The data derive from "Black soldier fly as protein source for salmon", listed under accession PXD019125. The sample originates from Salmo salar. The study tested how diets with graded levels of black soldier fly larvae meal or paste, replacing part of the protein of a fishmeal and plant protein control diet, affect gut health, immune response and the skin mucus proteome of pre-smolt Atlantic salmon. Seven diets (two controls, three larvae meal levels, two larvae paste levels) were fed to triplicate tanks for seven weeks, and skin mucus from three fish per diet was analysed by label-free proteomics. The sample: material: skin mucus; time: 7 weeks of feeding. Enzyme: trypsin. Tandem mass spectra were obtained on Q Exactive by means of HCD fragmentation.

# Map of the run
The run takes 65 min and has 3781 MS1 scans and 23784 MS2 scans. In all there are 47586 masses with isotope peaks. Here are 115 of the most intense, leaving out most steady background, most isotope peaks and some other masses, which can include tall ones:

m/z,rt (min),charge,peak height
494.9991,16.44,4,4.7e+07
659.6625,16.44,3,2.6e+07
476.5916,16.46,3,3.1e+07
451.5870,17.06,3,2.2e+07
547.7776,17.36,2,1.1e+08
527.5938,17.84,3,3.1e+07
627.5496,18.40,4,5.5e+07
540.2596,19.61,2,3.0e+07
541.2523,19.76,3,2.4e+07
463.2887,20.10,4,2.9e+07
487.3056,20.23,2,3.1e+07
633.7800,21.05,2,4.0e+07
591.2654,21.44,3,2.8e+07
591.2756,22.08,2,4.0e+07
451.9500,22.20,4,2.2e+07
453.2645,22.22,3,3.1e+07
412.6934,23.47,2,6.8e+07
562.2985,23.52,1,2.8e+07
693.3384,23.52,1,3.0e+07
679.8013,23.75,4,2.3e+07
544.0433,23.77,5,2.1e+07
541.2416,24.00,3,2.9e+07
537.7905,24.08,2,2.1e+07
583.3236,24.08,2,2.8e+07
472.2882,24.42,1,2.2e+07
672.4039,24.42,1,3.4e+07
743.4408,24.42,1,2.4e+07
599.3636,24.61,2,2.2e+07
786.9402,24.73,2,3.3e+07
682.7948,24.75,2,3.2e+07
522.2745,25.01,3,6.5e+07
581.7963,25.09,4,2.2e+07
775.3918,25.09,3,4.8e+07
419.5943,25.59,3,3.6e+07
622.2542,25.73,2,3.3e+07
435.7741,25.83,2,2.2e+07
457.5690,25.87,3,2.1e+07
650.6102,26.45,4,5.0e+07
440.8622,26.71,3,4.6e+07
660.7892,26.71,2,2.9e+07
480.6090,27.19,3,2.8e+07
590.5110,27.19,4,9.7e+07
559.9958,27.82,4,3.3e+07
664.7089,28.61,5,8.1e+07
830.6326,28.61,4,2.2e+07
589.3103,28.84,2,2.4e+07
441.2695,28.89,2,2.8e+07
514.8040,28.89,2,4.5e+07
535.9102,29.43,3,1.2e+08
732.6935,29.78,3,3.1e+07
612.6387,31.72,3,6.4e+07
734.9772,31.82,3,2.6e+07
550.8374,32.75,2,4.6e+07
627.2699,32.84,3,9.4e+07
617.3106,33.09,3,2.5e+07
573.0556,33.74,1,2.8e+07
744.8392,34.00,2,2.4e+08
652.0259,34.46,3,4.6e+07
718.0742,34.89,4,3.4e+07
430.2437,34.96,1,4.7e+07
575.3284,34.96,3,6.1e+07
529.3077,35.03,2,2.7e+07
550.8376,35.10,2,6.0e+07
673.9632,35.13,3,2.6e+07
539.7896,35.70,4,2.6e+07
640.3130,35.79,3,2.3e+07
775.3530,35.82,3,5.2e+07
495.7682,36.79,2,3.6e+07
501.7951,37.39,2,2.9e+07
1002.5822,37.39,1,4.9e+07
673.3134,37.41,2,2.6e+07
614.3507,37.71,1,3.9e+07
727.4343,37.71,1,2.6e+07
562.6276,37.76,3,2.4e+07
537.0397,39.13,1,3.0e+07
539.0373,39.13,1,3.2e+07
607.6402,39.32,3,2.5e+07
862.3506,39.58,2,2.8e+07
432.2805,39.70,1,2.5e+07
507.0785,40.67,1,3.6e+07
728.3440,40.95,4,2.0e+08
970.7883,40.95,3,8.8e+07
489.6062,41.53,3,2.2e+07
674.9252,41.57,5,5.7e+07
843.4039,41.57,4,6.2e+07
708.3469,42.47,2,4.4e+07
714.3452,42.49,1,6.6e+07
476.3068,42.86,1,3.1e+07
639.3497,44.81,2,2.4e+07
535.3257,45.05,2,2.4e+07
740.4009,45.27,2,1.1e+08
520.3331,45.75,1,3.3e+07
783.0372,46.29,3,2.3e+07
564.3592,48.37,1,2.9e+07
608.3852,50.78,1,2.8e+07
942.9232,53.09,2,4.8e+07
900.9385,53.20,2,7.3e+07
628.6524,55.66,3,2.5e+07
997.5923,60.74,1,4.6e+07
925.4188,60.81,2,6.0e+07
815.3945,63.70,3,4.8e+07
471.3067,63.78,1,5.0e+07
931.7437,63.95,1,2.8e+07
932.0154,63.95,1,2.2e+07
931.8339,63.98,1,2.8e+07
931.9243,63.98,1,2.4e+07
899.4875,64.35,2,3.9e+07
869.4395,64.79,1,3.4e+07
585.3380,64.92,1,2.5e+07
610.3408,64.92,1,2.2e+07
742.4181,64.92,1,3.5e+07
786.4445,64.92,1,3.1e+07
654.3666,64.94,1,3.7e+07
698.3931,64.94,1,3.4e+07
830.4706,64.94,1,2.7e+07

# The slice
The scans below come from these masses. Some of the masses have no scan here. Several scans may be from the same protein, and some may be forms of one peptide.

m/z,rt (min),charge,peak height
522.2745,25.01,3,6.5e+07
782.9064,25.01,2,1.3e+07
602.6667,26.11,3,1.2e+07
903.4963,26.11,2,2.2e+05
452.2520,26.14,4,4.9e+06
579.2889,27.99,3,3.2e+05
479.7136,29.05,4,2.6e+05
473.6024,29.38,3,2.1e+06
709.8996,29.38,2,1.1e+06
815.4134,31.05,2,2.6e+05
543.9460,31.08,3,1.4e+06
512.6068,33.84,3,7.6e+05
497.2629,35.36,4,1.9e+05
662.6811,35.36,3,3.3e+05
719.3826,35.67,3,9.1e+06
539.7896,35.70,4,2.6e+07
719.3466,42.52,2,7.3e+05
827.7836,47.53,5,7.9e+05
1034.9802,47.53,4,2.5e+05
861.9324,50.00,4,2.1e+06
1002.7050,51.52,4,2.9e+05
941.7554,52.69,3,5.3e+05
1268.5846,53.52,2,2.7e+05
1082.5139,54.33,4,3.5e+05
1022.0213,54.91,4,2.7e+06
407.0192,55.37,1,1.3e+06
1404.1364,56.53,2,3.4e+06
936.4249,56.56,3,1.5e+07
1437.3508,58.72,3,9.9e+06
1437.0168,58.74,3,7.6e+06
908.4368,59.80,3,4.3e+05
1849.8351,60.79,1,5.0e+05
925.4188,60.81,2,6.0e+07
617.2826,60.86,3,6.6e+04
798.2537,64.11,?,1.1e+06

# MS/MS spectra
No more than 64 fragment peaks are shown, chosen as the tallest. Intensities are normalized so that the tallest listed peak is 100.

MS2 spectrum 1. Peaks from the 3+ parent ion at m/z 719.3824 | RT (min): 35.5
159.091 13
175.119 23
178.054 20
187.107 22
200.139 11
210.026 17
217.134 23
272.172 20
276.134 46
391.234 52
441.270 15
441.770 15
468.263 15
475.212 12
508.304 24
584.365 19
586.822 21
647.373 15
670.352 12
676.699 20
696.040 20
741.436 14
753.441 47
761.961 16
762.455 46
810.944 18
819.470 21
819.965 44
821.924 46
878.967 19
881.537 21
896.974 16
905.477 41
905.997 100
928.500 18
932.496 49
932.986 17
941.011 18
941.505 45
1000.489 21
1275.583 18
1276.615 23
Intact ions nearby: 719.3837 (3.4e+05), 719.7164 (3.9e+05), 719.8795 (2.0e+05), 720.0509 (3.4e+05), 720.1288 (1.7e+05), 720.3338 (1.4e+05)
Peak labels: y_1+ (175.119); y_2+ (272.172); y_5+ (584.365); y_8+ (881.537); y_8++ (441.270); y_14++ (761.961); y_15++ (819.470); y_17++ (905.477); y_18++ (941.011); y_19+++ (676.699); b_3+ (276.134); y_4-NH3+ (468.263); y_14-NH3++ (753.441); y_15-NH3++ (810.944); y_17-NH3++ (896.974); y_18-NH3++ (932.496); y_8++ M+1 (441.770)
Rank 1: AGFAGDDAPRAVFPSIVGRPR
Probability: 0.90
Source protein: Actin, cytoplasmic 1 (actb, O42161)

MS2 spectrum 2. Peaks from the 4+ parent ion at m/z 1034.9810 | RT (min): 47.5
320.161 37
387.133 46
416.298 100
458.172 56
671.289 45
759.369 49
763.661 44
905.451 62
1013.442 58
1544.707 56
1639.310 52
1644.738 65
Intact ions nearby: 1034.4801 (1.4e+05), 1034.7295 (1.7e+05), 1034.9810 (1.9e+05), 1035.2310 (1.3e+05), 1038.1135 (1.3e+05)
Peak labels: y_3+ (416.298); y_7+ (905.451); b_3+ (387.133); b_4+ (458.172); b_9-NH3+ (1013.442)
Rank 1: C(+57.02)PEALFQPSFLGMESC(+57.02)GIHETTYNSIMKC(+57.02)DVDIRK via the M+3 peak
Probability: 0.45
Other possibilities: C(+57.02)PEALFQPSFLGM(+15.99)ESC(+57.02)GIHETTFNSIMKC(+57.02)DVDIRK via the M+3 peak [0.15]
More than one sequence is compatible with the scan.
Source protein: Actin, cytoplasmic 1 (actb, O42161), if the peptide is right

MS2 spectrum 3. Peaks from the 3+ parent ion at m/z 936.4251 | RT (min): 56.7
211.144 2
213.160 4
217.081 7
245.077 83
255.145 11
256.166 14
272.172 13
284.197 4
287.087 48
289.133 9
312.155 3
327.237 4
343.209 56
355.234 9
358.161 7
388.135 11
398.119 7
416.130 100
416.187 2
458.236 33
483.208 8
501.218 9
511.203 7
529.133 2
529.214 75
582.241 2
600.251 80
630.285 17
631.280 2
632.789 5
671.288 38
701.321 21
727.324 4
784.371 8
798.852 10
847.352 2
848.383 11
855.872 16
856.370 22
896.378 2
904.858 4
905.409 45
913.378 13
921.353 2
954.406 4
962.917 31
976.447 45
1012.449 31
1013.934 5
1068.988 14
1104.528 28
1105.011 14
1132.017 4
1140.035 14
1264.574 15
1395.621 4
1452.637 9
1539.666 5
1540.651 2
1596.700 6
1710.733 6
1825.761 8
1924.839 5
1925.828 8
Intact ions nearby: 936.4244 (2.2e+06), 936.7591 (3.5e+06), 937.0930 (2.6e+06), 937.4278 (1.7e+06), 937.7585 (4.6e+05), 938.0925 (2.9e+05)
Peak labels: y_2+ (272.172); y_3+ (343.209); y_4+ (458.236); y_6+ (630.285); y_7+ (701.321); y_8+ (848.383); y_9+ (905.409); y_10+ (976.447); y_12+ (1264.574); y_12++ (632.789); y_13+ (1395.621); y_14+ (1452.637); y_15+ (1539.666); y_16+ (1596.700); y_16++ (798.852); y_17+ (1710.733); y_17++ (855.872); y_18+ (1825.761); y_18++ (913.378); y_19+ (1924.839); y_19++ (962.917); y_20++ (1012.449); y_21++ (1068.988); y_23++ (1140.035); b_2+ (287.087); b_3+ (416.130); b_4+ (529.214); b_5+ (600.251); b_6+ (671.288); b_7+ (784.371); y_2-NH3+ (255.145); y_8-NH3++ (416.187); y_17-NH3++ (847.352); y_19-NH3++ (954.406); b_3-H2O+ (398.119); b_4-H2O+ (511.203); b_5-H2O+ (582.241); a_3+ (388.135); a_4+ (501.218); LV internal (213.160); DE-CO internal (217.081); DE internal (245.077); IAA internal (256.166); ALV internal (284.197); C(+57.02)K internal (289.133); AALV internal (355.234); DEI internal (358.161); y_17++ M+1 (856.370); y_19+ M+1 (1925.828)
Rank 1: (+42.01)-EDEIAALVVDNGSGMC(+57.02)KAGFAGDDAPR
Probability: 0.99
Source protein: Actin, cytoplasmic 1 (actb, O42161)

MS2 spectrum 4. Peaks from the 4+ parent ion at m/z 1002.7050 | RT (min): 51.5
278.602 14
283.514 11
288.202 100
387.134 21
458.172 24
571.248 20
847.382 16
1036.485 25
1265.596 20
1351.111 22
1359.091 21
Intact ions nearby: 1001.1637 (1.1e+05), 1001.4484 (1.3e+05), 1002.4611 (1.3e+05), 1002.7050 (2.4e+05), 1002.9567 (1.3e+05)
Peak labels: y_2+ (288.202); y_8+ (1036.485); b_3+ (387.134); b_4+ (458.172); b_5+ (571.248)
Rank 1: C(+57.02)PEALFQPSFLGMESC(+57.02)GIHETTYNSIMKC(+57.02)DVDIR via the M+2 peak
Probability: 0.40
Other possibilities: C(+57.02)PEALFQPSFLGM(+15.99)ESC(+57.02)GIHETTFNSIMKC(+57.02)DVDIR via the M+2 peak [0.10]; C(+57.02)PEALFQPSFLGMESC(+57.02)GIHETTYN(+0.98)SIMKC(+57.02)DVDIR via the M+1 peak [0.05]
Source protein: Actin, cytoplasmic 1 (actb, O42161), if the peptide is right

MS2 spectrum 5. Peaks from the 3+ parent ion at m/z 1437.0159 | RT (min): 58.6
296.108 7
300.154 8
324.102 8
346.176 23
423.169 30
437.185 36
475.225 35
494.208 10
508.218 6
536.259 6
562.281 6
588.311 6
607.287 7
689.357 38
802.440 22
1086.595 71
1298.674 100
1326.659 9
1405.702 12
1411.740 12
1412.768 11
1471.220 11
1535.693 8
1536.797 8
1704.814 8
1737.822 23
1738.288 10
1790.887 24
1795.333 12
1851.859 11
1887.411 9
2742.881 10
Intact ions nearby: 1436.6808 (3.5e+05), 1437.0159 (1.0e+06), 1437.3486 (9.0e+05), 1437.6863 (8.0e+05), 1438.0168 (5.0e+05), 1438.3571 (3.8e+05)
Peak labels: none made
Rank 1: no reliable match

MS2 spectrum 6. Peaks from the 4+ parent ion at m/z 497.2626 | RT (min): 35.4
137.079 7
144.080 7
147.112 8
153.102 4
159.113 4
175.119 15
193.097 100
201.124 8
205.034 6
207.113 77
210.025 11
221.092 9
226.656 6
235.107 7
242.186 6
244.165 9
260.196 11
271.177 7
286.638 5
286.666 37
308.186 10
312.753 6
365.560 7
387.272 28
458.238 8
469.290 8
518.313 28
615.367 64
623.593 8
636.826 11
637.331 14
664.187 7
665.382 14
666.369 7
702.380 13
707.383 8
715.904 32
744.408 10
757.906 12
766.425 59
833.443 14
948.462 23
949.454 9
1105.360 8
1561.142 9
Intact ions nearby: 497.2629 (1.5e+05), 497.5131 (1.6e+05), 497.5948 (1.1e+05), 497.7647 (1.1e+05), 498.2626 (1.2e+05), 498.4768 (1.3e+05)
Peak labels: y_1+ (147.112); y_2+ (260.196); y_11++ (665.382); y_12++ (715.904); y_13++ (766.425); b_2+ (221.092); y_2-H2O+ (242.186); y_12-NH3++ (707.383); y_13-NH3++ (757.906); a_2+ (193.097); TAER internal (458.238)
Rank 1: GYSFTTTAEREIVRDIK
Probability: 0.90
Source protein: Actin, cytoplasmic 1 (actb, O42161)
Apparently also in the isolation window: VSDLKDMSPMVLR, 3+, precursor 497.60. Ions: y_1+ (175.119); y_3+ (387.272); y_4+ (518.313); y_5+ (615.367); y_8+ (948.462)

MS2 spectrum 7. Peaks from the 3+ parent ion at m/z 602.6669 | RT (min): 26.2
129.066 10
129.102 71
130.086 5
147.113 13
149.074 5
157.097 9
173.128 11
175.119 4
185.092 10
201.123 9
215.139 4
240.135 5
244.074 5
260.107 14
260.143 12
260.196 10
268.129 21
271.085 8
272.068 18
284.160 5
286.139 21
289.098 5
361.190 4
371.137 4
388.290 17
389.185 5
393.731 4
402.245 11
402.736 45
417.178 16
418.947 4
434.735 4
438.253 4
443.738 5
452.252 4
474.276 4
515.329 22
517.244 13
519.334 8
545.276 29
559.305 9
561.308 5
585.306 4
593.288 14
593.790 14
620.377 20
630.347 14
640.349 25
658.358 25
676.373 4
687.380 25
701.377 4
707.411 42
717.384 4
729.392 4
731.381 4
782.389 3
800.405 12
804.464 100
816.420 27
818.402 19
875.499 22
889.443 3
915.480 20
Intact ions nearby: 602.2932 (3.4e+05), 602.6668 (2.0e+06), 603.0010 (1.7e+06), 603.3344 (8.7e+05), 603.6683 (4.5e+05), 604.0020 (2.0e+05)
Peak labels: y_1+ (147.113); y_2+ (260.196); y_3+ (388.290); y_4+ (519.334); y_5+ (620.377); y_6+ (707.411); y_7+ (804.464); y_7++ (402.736); y_8+ (875.499); y_8++ (438.253); b_2+ (260.107); b_4+ (517.244); b_6+ (731.381); b_7+ (818.402); y_1-H2O+ (129.102); y_1-NH3+ (130.086); y_7-H2O++ (393.731); y_13-NH3++ (701.377); b_7-H2O+ (800.405); PST-H2O internal (268.129); PST internal (286.139); TMK internal (361.190); PSTM internal (417.178); TMKI internal (474.276); PSTMK internal (545.276); PSTMKI internal (658.358)
Rank 1: MQKEITSLAPSTMKIK
Probability: 0.99
Source protein: Actin, cytoplasmic 1 (actb, O42161)

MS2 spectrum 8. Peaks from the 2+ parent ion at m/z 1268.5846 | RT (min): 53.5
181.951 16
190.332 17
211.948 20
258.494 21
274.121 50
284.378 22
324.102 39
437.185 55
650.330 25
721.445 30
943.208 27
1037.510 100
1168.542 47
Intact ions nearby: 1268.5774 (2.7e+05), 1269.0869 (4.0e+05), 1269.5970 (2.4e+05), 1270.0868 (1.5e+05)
Peak labels: y_6+ (650.330); y_11+ (1037.510); y_12+ (1168.542); b_2+ (274.121); b_3+ (437.185); C(+57.02)Y internal (324.102)
Rank 1: LC(+57.02)YVALDFEQEMGTAASSSSLEK
Probability: 0.60
Source protein: Actin, cytoplasmic 1 (actb, O42161), if the peptide is right

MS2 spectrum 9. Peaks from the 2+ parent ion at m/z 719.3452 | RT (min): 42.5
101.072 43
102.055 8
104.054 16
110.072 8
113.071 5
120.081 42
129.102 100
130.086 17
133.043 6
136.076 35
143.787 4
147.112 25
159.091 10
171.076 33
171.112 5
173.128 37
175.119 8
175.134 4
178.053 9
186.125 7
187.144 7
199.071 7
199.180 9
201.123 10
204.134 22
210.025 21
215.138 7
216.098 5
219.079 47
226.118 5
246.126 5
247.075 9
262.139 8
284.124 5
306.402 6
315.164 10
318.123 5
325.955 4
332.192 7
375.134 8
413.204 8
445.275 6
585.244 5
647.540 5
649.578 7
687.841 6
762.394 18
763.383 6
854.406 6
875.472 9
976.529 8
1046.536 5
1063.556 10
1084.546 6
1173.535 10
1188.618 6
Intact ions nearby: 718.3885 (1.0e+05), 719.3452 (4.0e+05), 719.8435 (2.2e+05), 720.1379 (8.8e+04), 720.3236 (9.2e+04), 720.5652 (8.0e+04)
Peak labels: y_1+ (147.112); y_2+ (204.134); y_3+ (332.192); y_4+ (445.275); y_7+ (762.394); y_8+ (875.472); y_9+ (976.529); y_10+ (1063.556); b_2+ (247.075); b_3+ (375.134); y_1-H2O+ (129.102); y_1-NH3+ (130.086); y_2-H2O+ (186.125); y_3-NH3+ (315.164); y_10-NH3+ (1046.536); a_2+ (219.079); Imm-Q (101.072); Imm-E (102.055); Imm-M (104.054)
Rank 1: DMQSTLSETLQGK
Probability: 0.99
Source protein: Aspartyl/asparaginyl beta-hydroxylase isoform X1 (LOC106599166, A0A1S3R0T5)

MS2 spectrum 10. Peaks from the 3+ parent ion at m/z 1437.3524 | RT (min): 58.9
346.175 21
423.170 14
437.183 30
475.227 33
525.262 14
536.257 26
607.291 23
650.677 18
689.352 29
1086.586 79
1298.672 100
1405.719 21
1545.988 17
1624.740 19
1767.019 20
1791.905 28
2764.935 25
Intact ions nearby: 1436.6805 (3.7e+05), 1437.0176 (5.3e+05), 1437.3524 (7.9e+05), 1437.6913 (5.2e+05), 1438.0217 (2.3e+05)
Peak labels: y_4+ (475.227); y_6+ (689.352); y_10+ (1086.586); y_12+ (1298.672); b_3+ (437.183); b_4+ (536.257); b_5+ (607.291); C(+57.02)YV internal (423.170)
Rank 1: LC(+57.02)YVALDFEQEMGTAASSSSLEKSYELPDGQVITIGNER via the M+2 peak
Probability: 0.30
Other possibilities: LC(+57.02)YVALDFENEMATAASSSSLEKSYELPDGQVITIGNER via the M+2 peak [0.30]
More than one sequence is compatible with the scan.
Source protein: Actin, cytoplasmic 1 (actb, O42161), if the peptide is right

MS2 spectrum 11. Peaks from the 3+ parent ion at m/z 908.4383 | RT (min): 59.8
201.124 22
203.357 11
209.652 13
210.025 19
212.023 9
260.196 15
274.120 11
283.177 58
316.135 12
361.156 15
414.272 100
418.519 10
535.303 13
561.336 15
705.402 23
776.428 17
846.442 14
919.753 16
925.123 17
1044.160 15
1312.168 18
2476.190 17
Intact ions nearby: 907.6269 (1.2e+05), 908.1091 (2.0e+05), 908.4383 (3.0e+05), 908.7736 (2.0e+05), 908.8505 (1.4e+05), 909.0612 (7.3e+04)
Peak labels: y_2+ (260.196); y_4+ (414.272); y_5+ (561.336); y_7+ (705.402); y_8+ (776.428); b_2+ (201.124); b_3+ (361.156); SW internal (274.120); PGK internal (283.177); PMS internal (316.135)
Rank 1: SLC(+57.02)PMSWVAKWDDQIEAGSFPGKI via the M+1 peak
Probability: 0.45
Other possibilities: SIC(+57.02)PMSWVAKWDDQIEAGSFPGKI via the M+1 peak [0.45]
Leucine and isoleucine cannot be told apart here.
Source protein: Cytochrome c oxidase subunit (CX6B1, B5XGH0)

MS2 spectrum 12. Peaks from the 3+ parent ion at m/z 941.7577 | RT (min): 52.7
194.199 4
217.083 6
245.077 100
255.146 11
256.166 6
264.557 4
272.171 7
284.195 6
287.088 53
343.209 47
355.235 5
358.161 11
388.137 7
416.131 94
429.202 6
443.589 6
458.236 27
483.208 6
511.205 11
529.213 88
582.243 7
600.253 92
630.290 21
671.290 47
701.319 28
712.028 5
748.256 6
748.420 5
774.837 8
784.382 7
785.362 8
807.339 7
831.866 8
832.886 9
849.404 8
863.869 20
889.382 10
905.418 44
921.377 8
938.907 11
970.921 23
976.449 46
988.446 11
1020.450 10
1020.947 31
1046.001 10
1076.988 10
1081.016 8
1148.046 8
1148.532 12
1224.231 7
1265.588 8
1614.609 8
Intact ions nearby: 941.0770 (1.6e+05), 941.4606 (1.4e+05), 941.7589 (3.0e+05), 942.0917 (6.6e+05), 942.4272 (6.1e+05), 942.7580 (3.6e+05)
Compared with scan 3, the neutral mass is about 16.00 Da heavier. Shared peaks include that scan's b_7+, y_2+, y_3+, y_4+, y_6+, y_7+, y_9+ and y_10+. Moved by the same mass, divided by the ion's charge: scan 3's y_17++ to 863.869, y_18++ to 921.377, y_19++ to 970.921, y_20++ to 1020.450, y_21++ to 1076.988.
Peak labels: y_2+ (272.171); y_3+ (343.209); y_4+ (458.236); y_6+ (630.290); y_7+ (701.319); y_9+ (905.418); y_10+ (976.449); y_17++ (863.869); y_18++ (921.377); y_19++ (970.921); y_20++ (1020.450); y_21++ (1076.988); y_23++ (1148.046); b_2+ (287.088); b_3+ (416.131); b_4+ (529.213); b_5+ (600.253); b_6+ (671.290); b_7+ (784.382); b_19++ (988.446); y_2-NH3+ (255.146); y_17-CH4SO++ (831.866); y_18-CH4SO++ (889.382); b_4-H2O+ (511.205); b_5-H2O+ (582.243); a_3+ (388.137); DE-CO internal (217.083); DE internal (245.077); IAA internal (256.166); ALV internal (284.195); AALV internal (355.235); DEI internal (358.161); DEIA internal (429.202)
Rank 1: (+42.01)-EDEIAALVVDNGSGM(+15.99)C(+57.02)KAGFAGDDAPR
Probability: 0.99
Source protein: Actin, cytoplasmic 1 (actb, O42161)

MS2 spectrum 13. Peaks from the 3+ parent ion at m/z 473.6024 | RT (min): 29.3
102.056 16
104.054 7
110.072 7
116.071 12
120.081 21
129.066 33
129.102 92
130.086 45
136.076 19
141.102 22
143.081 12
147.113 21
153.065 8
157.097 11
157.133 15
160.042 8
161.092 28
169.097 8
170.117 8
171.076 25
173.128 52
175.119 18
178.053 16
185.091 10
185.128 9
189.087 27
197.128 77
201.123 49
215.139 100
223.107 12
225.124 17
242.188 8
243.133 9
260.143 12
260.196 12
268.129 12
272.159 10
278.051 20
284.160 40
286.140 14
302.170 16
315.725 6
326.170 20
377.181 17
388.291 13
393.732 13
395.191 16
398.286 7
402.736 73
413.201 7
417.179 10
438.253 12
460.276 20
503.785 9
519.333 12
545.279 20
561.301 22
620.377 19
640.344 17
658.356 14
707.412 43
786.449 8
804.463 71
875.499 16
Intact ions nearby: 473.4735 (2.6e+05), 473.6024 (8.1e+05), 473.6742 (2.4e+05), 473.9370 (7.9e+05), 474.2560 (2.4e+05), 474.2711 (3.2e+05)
Against scan 7, this peptide measures about 387.19 Da lighter. Shared peaks include scan 7's y_3+, y_4+, y_5+, y_6+, y_7+, y_7++, y_8+ and y_8++.
Peak labels: y_1+ (147.113); y_2+ (260.196); y_3+ (388.291); y_4+ (519.333); y_5+ (620.377); y_6+ (707.412); y_7+ (804.463); y_7++ (402.736); y_8+ (875.499); y_8++ (438.253); b_2+ (243.133); y_1-H2O+ (129.102); y_1-NH3+ (130.086); y_2-H2O+ (242.188); y_7-H2O+ (786.449); y_7-H2O++ (393.732); b_2-H2O+ (225.124); b_3-H2O+ (326.170); b_4-H2O+ (413.201); a_1+ (102.056); a_2+ (215.139); PST-H2O internal (268.129); SLA internal (272.159); ITS-H2O internal (284.160); PST internal (286.140); ITS internal (302.170); PSTM internal (417.179); PSTMKI internal (658.356); Imm-M (104.054)
Rank 1: EITSLAPSTMKIK
Probability: 0.99
Source protein: Actin, cytoplasmic 1 (actb, O42161)

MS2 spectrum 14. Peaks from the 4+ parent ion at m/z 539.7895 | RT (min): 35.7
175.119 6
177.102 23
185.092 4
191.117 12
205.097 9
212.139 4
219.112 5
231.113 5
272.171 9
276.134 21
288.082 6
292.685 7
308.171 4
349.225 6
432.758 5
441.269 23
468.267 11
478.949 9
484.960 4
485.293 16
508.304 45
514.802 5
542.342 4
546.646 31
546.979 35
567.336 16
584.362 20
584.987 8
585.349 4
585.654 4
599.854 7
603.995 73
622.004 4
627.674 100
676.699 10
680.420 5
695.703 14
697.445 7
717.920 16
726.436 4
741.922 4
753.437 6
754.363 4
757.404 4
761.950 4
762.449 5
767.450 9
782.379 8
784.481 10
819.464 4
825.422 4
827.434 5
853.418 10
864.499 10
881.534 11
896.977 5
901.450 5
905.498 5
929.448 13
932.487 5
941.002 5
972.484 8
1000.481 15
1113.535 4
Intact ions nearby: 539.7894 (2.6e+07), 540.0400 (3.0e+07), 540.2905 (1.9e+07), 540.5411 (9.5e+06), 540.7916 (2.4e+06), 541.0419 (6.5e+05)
The same neutral mass as scan 1, in a different charge state and at about the same time. Shared peaks include that scan's y_2+, y_5+, y_8+, y_8++, y_14++, y_15++, y_18++ and y_19+++.
Peak labels: y_1+ (175.119); y_2+ (272.171); y_4+ (485.293); y_5+ (584.362); y_5++ (292.685); y_6+ (697.445); y_6++ (349.225); y_7+ (784.481); y_8+ (881.534); y_8++ (441.269); y_9++ (514.802); y_11++ (599.854); y_13++ (726.436); y_14++ (761.950); y_14+++ (508.304); y_15++ (819.464); y_15+++ (546.646); y_16+++ (584.987); y_17+++ (603.995); y_18++ (941.002); y_18+++ (627.674); y_19+++ (676.699); y_20+++ (695.703); b_3+ (276.134); y_4-NH3+ (468.267); y_5-NH3+ (567.336); y_6-NH3+ (680.420); y_7-NH3+ (767.450); y_8-NH3+ (864.499); y_8-NH3++ (432.758); y_13-NH3++ (717.920); y_14-NH3++ (753.437); y_17-NH3++ (896.977); y_18-NH3++ (932.487); GF-CO internal (177.102); PS internal (185.092); FA-CO internal (191.117); GF internal (205.097); FA internal (219.112); GDD internal (288.082); y_15+++ M+1 (546.979); y_14++ M+1 (762.449)
Rank 1: AGFAGDDAPRAVFPSIVGRPR
Probability: 0.99
Source protein: Actin, cytoplasmic 1 (actb, O42161)

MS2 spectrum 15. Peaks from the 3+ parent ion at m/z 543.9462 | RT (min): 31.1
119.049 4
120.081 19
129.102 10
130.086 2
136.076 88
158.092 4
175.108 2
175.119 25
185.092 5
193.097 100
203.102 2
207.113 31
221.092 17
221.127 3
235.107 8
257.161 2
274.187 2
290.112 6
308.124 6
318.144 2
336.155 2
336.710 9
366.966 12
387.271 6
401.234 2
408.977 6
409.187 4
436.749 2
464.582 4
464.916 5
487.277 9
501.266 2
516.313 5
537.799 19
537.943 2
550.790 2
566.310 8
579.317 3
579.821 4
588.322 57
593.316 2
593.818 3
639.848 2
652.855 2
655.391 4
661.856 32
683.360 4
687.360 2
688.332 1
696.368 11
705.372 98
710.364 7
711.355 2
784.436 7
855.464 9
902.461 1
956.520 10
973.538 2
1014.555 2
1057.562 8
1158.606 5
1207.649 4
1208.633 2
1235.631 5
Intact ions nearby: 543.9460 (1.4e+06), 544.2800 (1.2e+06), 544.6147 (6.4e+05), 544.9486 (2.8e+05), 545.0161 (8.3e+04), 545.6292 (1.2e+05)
Compared with scan 6, this peptide measures about 356.20 Da lighter. The peaks in common include that scan's b_2+. Shifted by that mass, divided by the ion's charge: scan 6's y_11++ to 487.277 (y_8++ here), y_12++ to 537.799 (y_9++ here), y_13++ to 588.322 (y_10++ here).
Peak labels: y_1+ (175.119); y_2+ (274.187); y_3+ (387.271); y_4+ (516.313); y_5++ (336.710); y_6++ (401.234); y_7++ (436.749); y_8+ (973.538); y_8++ (487.277); y_9++ (537.799); y_10++ (588.322); y_11++ (661.856); y_12++ (705.372); b_2+ (221.092); b_3+ (308.124); y_1-NH3+ (158.092); y_2-NH3+ (257.161); y_5-NH3+ (655.391); y_6-NH3+ (784.436); y_7-NH3+ (855.464); y_8-NH3+ (956.520); y_9-NH3+ (1057.562); y_10-NH3+ (1158.606); y_10-H2O++ (579.317); y_11-H2O++ (652.855); y_12-H2O++ (696.368); b_3-H2O+ (290.112); a_2+ (193.097); p-H2O+++ (537.943); TT-CO internal (175.108); TT-H2O internal (185.092); TT internal (203.102); SF-CO internal (207.113); SF internal (235.107); SFT-H2O internal (318.144); SFT internal (336.155); Imm-F (120.081); Imm-Y (136.076); y_10-H2O++ M+1 (579.821)
Rank 1: GYSFTTTAEREIVR
Probability: 0.99
Source protein: Actin, cytoplasmic 1 (actb, O42161)

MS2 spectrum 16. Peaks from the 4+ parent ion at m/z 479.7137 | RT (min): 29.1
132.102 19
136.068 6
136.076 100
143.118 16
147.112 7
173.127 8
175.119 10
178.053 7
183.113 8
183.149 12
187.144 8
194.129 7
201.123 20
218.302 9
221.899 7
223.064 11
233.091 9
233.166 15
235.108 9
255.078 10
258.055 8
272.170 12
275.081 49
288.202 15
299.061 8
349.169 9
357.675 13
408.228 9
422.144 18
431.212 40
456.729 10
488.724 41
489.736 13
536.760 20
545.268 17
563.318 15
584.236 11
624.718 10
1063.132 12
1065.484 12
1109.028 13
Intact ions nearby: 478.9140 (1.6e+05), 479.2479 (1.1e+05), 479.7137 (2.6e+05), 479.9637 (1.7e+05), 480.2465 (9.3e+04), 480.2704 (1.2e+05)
Peak labels: y_1+ (147.112); y_5++ (357.675); y_6++ (431.212); y_7++ (488.724); y_8++ (545.268); b_2+ (275.081); b_3+ (422.144); y_5-NH3++ (349.169); y_8-NH3++ (536.760); b_2-NH3+ (258.055); Imm-Y (136.076)
Rank 1: NC(+57.02)FQNYLDFHRC(+57.02)NK
Probability: 0.99
Source protein: a variant or close relative of Cytochrome c oxidase subunit (CX6B1, B5XGH0)

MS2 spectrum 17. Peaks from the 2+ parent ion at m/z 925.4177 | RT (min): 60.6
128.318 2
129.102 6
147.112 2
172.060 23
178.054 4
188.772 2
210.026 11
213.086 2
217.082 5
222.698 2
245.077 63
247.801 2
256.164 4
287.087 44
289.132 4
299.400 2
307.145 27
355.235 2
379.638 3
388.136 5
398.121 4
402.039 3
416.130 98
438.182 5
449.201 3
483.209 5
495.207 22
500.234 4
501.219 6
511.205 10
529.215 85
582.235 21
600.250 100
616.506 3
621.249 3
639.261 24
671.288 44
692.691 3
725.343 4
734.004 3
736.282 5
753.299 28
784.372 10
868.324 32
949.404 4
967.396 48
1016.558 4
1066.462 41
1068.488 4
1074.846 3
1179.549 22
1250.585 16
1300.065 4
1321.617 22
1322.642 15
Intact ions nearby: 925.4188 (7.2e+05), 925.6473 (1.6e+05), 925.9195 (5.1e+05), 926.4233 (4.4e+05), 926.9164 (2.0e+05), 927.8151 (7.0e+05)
Against scan 3, the neutral mass is about 957.43 Da lighter. Shared peaks include that scan's b_2+, b_3+, b_4+, b_5+, b_6+ and b_7+. Moved by the same mass: scan 3's y_12+ to 307.145 (y_2+ here), y_13+ to 438.182 (y_3+ here), y_14+ to 495.207 (y_4+ here), y_15+ to 582.235 (y_5+ here), y_16+ to 639.261 (y_6+ here).
Peak labels: y_1+ (147.112); y_2+ (307.145); y_3+ (438.182); y_4+ (495.207); y_5+ (582.235); y_6+ (639.261); y_7+ (753.299); y_8+ (868.324); y_9+ (967.396); y_10+ (1066.462); y_11+ (1179.549); y_12+ (1250.585); y_13+ (1321.617); b_1+ (172.060); b_2+ (287.087); b_3+ (416.130); b_4+ (529.215); b_5+ (600.250); b_6+ (671.288); b_7+ (784.372); y_1-H2O+ (129.102); y_2-H2O+ (289.132); y_6-H2O+ (621.249); y_7-NH3+ (736.282); b_3-H2O+ (398.121); b_4-H2O+ (511.205); a_3+ (388.136); a_4+ (501.219); DE-CO internal (217.082); DE internal (245.077); IAA internal (256.164); AALV internal (355.235)
Rank 1: (+42.01)-EDEIAALVVDNGSGMC(+57.02)K
Probability: 0.99
Source protein: Actin, cytoplasmic 1 (actb, O42161)

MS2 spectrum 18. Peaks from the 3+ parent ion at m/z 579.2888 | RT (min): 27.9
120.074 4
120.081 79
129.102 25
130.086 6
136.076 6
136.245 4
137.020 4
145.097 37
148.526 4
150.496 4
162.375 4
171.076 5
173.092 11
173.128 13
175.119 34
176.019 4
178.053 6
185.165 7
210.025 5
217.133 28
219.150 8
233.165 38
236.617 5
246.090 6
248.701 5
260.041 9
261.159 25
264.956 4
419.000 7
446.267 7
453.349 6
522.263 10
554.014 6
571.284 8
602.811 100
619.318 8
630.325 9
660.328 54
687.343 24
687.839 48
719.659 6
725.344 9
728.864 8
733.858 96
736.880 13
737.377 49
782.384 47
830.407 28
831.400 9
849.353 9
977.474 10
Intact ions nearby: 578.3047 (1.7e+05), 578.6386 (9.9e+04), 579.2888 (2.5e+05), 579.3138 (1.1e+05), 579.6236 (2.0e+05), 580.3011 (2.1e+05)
Peak labels: y_1+ (175.119); y_5+ (619.318); y_7+ (830.407); y_8+ (977.474); y_10++ (602.811); y_11++ (660.328); y_12++ (733.858); y_13++ (782.384); b_2+ (173.092); y_12-NH3++ (725.344); a_2+ (145.097); Imm-F (120.081)
Rank 1: TAPFDARFPNTNQTR
Probability: 0.99
Source protein: Cytochrome c oxidase subunit (CX6B1, B5XGH0)

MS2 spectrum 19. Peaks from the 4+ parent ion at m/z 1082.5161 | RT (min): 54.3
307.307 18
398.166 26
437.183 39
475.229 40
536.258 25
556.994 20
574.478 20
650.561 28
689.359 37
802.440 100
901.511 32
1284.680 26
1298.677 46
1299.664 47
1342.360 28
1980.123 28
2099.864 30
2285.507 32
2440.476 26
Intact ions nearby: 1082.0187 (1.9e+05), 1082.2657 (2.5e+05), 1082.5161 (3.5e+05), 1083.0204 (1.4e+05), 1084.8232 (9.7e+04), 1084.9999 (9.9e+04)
Peak labels: y_4+ (475.229); y_6+ (689.359); y_7+ (802.440); y_8+ (901.511); y_12+ (1298.677); b_3+ (437.183); b_4+ (536.258); PDGQ internal (398.166)
Rank 1: LC(+57.02)YVALDFEQEM(+15.99)GTAASSSSLEKSYELPDGQVITIGNER via the M+3 peak
Probability: 0.45
Other possibilities: LC(+57.02)YVALDFENEM(+15.99)ATAASSSSLEKSYELPDGQVITIGNER via the M+3 peak [0.15]
More than one sequence is compatible with the scan.
Source protein: Actin, cytoplasmic 1 (actb, O42161), if the peptide is right

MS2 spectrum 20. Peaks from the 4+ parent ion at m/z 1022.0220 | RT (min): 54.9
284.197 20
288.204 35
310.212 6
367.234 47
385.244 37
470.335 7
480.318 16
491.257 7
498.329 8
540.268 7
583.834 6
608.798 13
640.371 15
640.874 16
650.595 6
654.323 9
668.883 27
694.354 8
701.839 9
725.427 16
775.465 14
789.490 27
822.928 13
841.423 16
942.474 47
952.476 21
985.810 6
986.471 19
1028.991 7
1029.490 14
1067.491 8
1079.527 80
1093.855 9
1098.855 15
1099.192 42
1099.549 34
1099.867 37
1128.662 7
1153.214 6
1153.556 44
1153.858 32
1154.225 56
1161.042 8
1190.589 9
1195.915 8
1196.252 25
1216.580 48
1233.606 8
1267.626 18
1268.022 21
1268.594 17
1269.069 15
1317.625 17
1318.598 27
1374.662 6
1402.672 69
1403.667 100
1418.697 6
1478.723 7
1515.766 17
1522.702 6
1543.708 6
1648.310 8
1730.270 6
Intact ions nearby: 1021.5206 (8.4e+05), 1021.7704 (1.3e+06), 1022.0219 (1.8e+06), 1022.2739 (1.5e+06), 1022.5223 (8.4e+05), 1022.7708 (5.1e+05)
Peak labels: y_2+ (288.204); y_5+ (694.354); y_6+ (841.423); y_7+ (942.474); y_8+ (1079.527); y_8++ (540.268); y_9+ (1216.580); y_9++ (608.798); y_10+ (1402.672); y_10++ (701.839); y_11+ (1515.766); y_14++ (952.476); y_16++ (1067.491); y_20++ (1317.625); y_23+++ (986.471); y_24++ (1543.708); y_24+++ (1029.490); y_27+++ (1153.858); b_3+ (284.197); b_4+ (385.244); b_5+ (498.329); b_7+ (789.490); b_10+ (1128.662); b_4-H2O+ (367.234); b_5-H2O+ (480.318); a_5+ (470.335); y_10+ M+1 (1403.667)
Rank 1: GILTLKYPIEH(+15.99)GIVTNWDDMEKIWHHTFYNELR
Probability: 0.45
Other possibilities: GILTLKYPIEHGIVTNWDDM(+15.99)EKIWHHTFYNELR [0.25]; GILTLKYPIEHGIVTNW(+15.99)DDMEKIWHHTFYNELR [0.15]
Positional isomers that this scan does not fully resolve.
Source protein: Actin, cytoplasmic 1 (actb, O42161)

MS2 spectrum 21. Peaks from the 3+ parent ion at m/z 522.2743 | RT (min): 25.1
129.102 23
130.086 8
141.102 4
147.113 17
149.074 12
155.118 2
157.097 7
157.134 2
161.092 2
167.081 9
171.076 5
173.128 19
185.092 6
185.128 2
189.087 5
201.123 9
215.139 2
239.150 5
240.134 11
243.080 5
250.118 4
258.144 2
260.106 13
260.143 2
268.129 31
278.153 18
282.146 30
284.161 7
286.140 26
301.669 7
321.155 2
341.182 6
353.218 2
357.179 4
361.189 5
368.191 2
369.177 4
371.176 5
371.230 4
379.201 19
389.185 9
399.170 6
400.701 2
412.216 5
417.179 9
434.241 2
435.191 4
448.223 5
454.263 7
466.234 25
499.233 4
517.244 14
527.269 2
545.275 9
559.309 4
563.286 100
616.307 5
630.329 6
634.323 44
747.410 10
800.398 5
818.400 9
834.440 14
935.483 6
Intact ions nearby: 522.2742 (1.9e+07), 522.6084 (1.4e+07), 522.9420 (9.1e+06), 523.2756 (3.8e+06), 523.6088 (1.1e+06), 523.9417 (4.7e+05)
Relative to scan 7, the neutral mass is about 241.18 Da lighter. The peaks in common include scan 7's b_2+, b_4+, b_7+ and y_1+. Moved by the same mass, divided by the ion's charge: that scan's y_4+ to 278.153 (y_2+ here), y_5+ to 379.201 (y_3+ here), y_6+ to 466.234 (y_4+ here), y_7+ to 563.286 (y_5+ here), y_7++ to 282.146 (y_5++ here).
Peak labels: y_1+ (147.113); y_2+ (278.153); y_3+ (379.201); y_4+ (466.234); y_5+ (563.286); y_5++ (282.146); y_6+ (634.323); y_7+ (747.410); y_8+ (834.440); y_9+ (935.483); b_2+ (260.106); b_4+ (517.244); b_5+ (630.329); b_7+ (818.400); y_1-H2O+ (129.102); y_1-NH3+ (130.086); y_2-H2O+ (260.143); y_3-H2O+ (361.189); y_4-H2O+ (448.223); y_5-H2O+ (545.275); y_6-H2O+ (616.307); b_2-NH3+ (243.080); b_3-NH3+ (371.176); b_4-H2O+ (499.233); b_4-H2O++ (250.118); b_7-H2O+ (800.398); b_7-H2O++ (400.701); PS-CO internal (157.097); LA-CO internal (157.134); TS-CO internal (161.092); PS-H2O internal (167.081); TS-H2O internal (171.076); SL-CO internal (173.128); PS internal (185.092); LA internal (185.128); TS internal (189.087); SL internal (201.123); IT internal (215.139); KE-H2O internal (240.134); KE internal (258.144); PST-H2O internal (268.129); PST internal (286.140); KEI-H2O internal (353.218); APST internal (357.179); KEI internal (371.230); PSTM internal (417.179)
Rank 1: MQKEITSLAPSTMK
Probability: 0.99
Source protein: Actin, cytoplasmic 1 (actb, O42161)

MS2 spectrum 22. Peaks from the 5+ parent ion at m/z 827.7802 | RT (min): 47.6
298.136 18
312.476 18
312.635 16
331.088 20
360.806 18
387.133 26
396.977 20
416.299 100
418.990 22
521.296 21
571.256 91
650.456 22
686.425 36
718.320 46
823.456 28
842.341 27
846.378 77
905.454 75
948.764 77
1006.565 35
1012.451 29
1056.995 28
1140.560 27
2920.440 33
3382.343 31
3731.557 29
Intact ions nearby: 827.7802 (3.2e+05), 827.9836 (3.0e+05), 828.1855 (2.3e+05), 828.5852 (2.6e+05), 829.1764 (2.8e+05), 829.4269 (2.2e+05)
Peak labels: y_3+ (416.299); y_7+ (905.454); y_19++ (1140.560); y_24+++ (948.764); b_3+ (387.133); b_5+ (571.256); b_6+ (718.320); b_7+ (846.378); b_9-H2O+ (1012.451)
Rank 1: C(+57.02)PEALFQPSFLGMESC(+57.02)GIHETTYNSIMKC(+57.02)DVDIRK via the M+1 peak
Probability: 0.40
Other possibilities: C(+57.02)PEALFQPSFLGMESC(+57.02)GIHETTYN(+0.98)SIMKC(+57.02)DVDIRK [0.10]; C(+57.02)PEALFQPSFLGMESC(+57.02)GIHETTFNSIM(+15.99)KC(+57.02)DVDIRK via the M+1 peak [0.05]
Source protein: Actin, cytoplasmic 1 (actb, O42161), if the peptide is right

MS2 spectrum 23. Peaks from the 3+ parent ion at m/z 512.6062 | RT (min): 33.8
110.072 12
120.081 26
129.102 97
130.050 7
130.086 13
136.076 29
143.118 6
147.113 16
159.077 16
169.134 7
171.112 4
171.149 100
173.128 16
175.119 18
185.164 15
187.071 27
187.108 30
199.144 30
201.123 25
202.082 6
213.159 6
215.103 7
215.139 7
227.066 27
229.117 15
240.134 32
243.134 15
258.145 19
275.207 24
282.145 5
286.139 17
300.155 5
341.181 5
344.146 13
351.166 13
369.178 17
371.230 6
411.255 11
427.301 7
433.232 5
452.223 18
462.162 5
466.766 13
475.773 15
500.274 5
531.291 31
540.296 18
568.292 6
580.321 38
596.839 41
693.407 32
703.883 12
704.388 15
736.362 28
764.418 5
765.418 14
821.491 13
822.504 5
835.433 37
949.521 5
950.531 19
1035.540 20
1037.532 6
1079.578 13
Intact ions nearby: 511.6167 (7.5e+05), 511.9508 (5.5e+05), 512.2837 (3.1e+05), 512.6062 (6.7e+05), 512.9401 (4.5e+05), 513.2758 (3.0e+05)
Peak labels: y_1+ (175.119); y_3+ (452.223); y_4+ (580.321); y_5+ (693.407); y_6+ (821.491); y_6++ (411.255); y_7+ (950.531); y_7++ (475.773); y_8+ (1079.578); y_8++ (540.296); y_9++ (596.839); y_11++ (703.883); b_1+ (130.050); b_3+ (344.146); y_4-NH3++ (282.145); y_7-H2O++ (466.766); y_8-H2O++ (531.291); b_2-H2O+ (227.066); EKI internal (371.230); IEEK internal (500.274); Imm-Y (136.076); y_11++ M+1 (704.388)
Rank 1: (+42.01)-SDVIEEKIKNYR
Probability: 0.99
Source protein: Cytochrome c oxidase subunit (CX6B1, B5XGH0)

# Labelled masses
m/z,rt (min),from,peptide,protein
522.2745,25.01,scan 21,MQKEITSLAPSTMK,actb
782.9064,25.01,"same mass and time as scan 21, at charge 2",MQKEITSLAPSTMK,actb
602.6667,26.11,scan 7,MQKEITSLAPSTMKIK,actb
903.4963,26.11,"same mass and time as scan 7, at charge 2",MQKEITSLAPSTMKIK,actb
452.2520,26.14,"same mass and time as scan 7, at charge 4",MQKEITSLAPSTMKIK,actb
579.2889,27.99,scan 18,TAPFDARFPNTNQTR,CX6B1
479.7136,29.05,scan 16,NC(+57.02)FQNYLDFHRC(+57.02)NK,a variant or close relative of CX6B1
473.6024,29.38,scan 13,EITSLAPSTMKIK,actb
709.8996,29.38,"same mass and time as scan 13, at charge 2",EITSLAPSTMKIK,actb
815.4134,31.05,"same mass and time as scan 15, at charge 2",GYSFTTTAEREIVR,actb
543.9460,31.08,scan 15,GYSFTTTAEREIVR,actb
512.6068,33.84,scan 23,(+42.01)-SDVIEEKIKNYR,CX6B1
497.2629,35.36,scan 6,GYSFTTTAEREIVRDIK,actb
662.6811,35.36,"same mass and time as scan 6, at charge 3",GYSFTTTAEREIVRDIK,actb
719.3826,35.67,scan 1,AGFAGDDAPRAVFPSIVGRPR,actb
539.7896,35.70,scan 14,AGFAGDDAPRAVFPSIVGRPR,actb
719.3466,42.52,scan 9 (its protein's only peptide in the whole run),DMQSTLSETLQGK,Aspartyl/asparaginyl beta-hydroxylase isoform X1 (A0A1S3R0T5) (rests on one peptide)
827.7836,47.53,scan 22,C(+57.02)PEALFQPSFLGMESC(+57.02)GIHETTYNSIMKC(+57.02)DVDIRK via the M+1 peak (only a guess),"actb, if the peptide is right"
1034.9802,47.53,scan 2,C(+57.02)PEALFQPSFLGMESC(+57.02)GIHETTYNSIMKC(+57.02)DVDIRK via the M+3 peak (only a guess),"actb, if the peptide is right"
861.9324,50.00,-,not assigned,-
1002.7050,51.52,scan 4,C(+57.02)PEALFQPSFLGMESC(+57.02)GIHETTYNSIMKC(+57.02)DVDIR via the M+2 peak (only a guess),"actb, if the peptide is right"
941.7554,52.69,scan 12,(+42.01)-EDEIAALVVDNGSGM(+15.99)C(+57.02)KAGFAGDDAPR,actb
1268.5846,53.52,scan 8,LC(+57.02)YVALDFEQEMGTAASSSSLEK (uncertain),"actb, if the peptide is right"
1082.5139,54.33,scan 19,LC(+57.02)YVALDFEQEM(+15.99)GTAASSSSLEKSYELPDGQVITIGNER via the M+3 peak (only a guess),"actb, if the peptide is right"
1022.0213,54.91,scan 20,GILTLKYPIEH(+15.99)GIVTNWDDMEKIWHHTFYNELR (site uncertain),actb
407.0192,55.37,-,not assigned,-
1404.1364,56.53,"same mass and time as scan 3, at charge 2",(+42.01)-EDEIAALVVDNGSGMC(+57.02)KAGFAGDDAPR,actb
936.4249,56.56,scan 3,(+42.01)-EDEIAALVVDNGSGMC(+57.02)KAGFAGDDAPR,actb
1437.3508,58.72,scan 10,LC(+57.02)YVALDFEQEMGTAASSSSLEKSYELPDGQVITIGNER via the M+2 peak (only a guess),"actb, if the peptide is right"
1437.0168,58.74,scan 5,not assigned,-
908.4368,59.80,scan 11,SLC(+57.02)PMSWVAKWDDQIEAGSFPGKI via the M+1 peak (I or L uncertain),CX6B1
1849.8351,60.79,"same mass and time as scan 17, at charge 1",(+42.01)-EDEIAALVVDNGSGMC(+57.02)K,actb
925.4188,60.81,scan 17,(+42.01)-EDEIAALVVDNGSGMC(+57.02)K,actb
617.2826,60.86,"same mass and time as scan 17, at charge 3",(+42.01)-EDEIAALVVDNGSGMC(+57.02)K,actb
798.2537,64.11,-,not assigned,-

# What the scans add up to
- Scans 1, 3, 6, 7, 12, 13, 14, 15, 17, 20 and 21: 9 peptides of Actin, cytoplasmic 1 (actb, O42161). These scans cover residues 2-39, 63-95, 197-213 and 313-328 of its 375 residues. Scans 2, 4, 8, 10, 19 and 22 may belong here too.
- Scans 11, 16, 18 and 23: 4 peptides of Cytochrome c oxidase subunit (CX6B1, B5XGH0) or of its close relatives.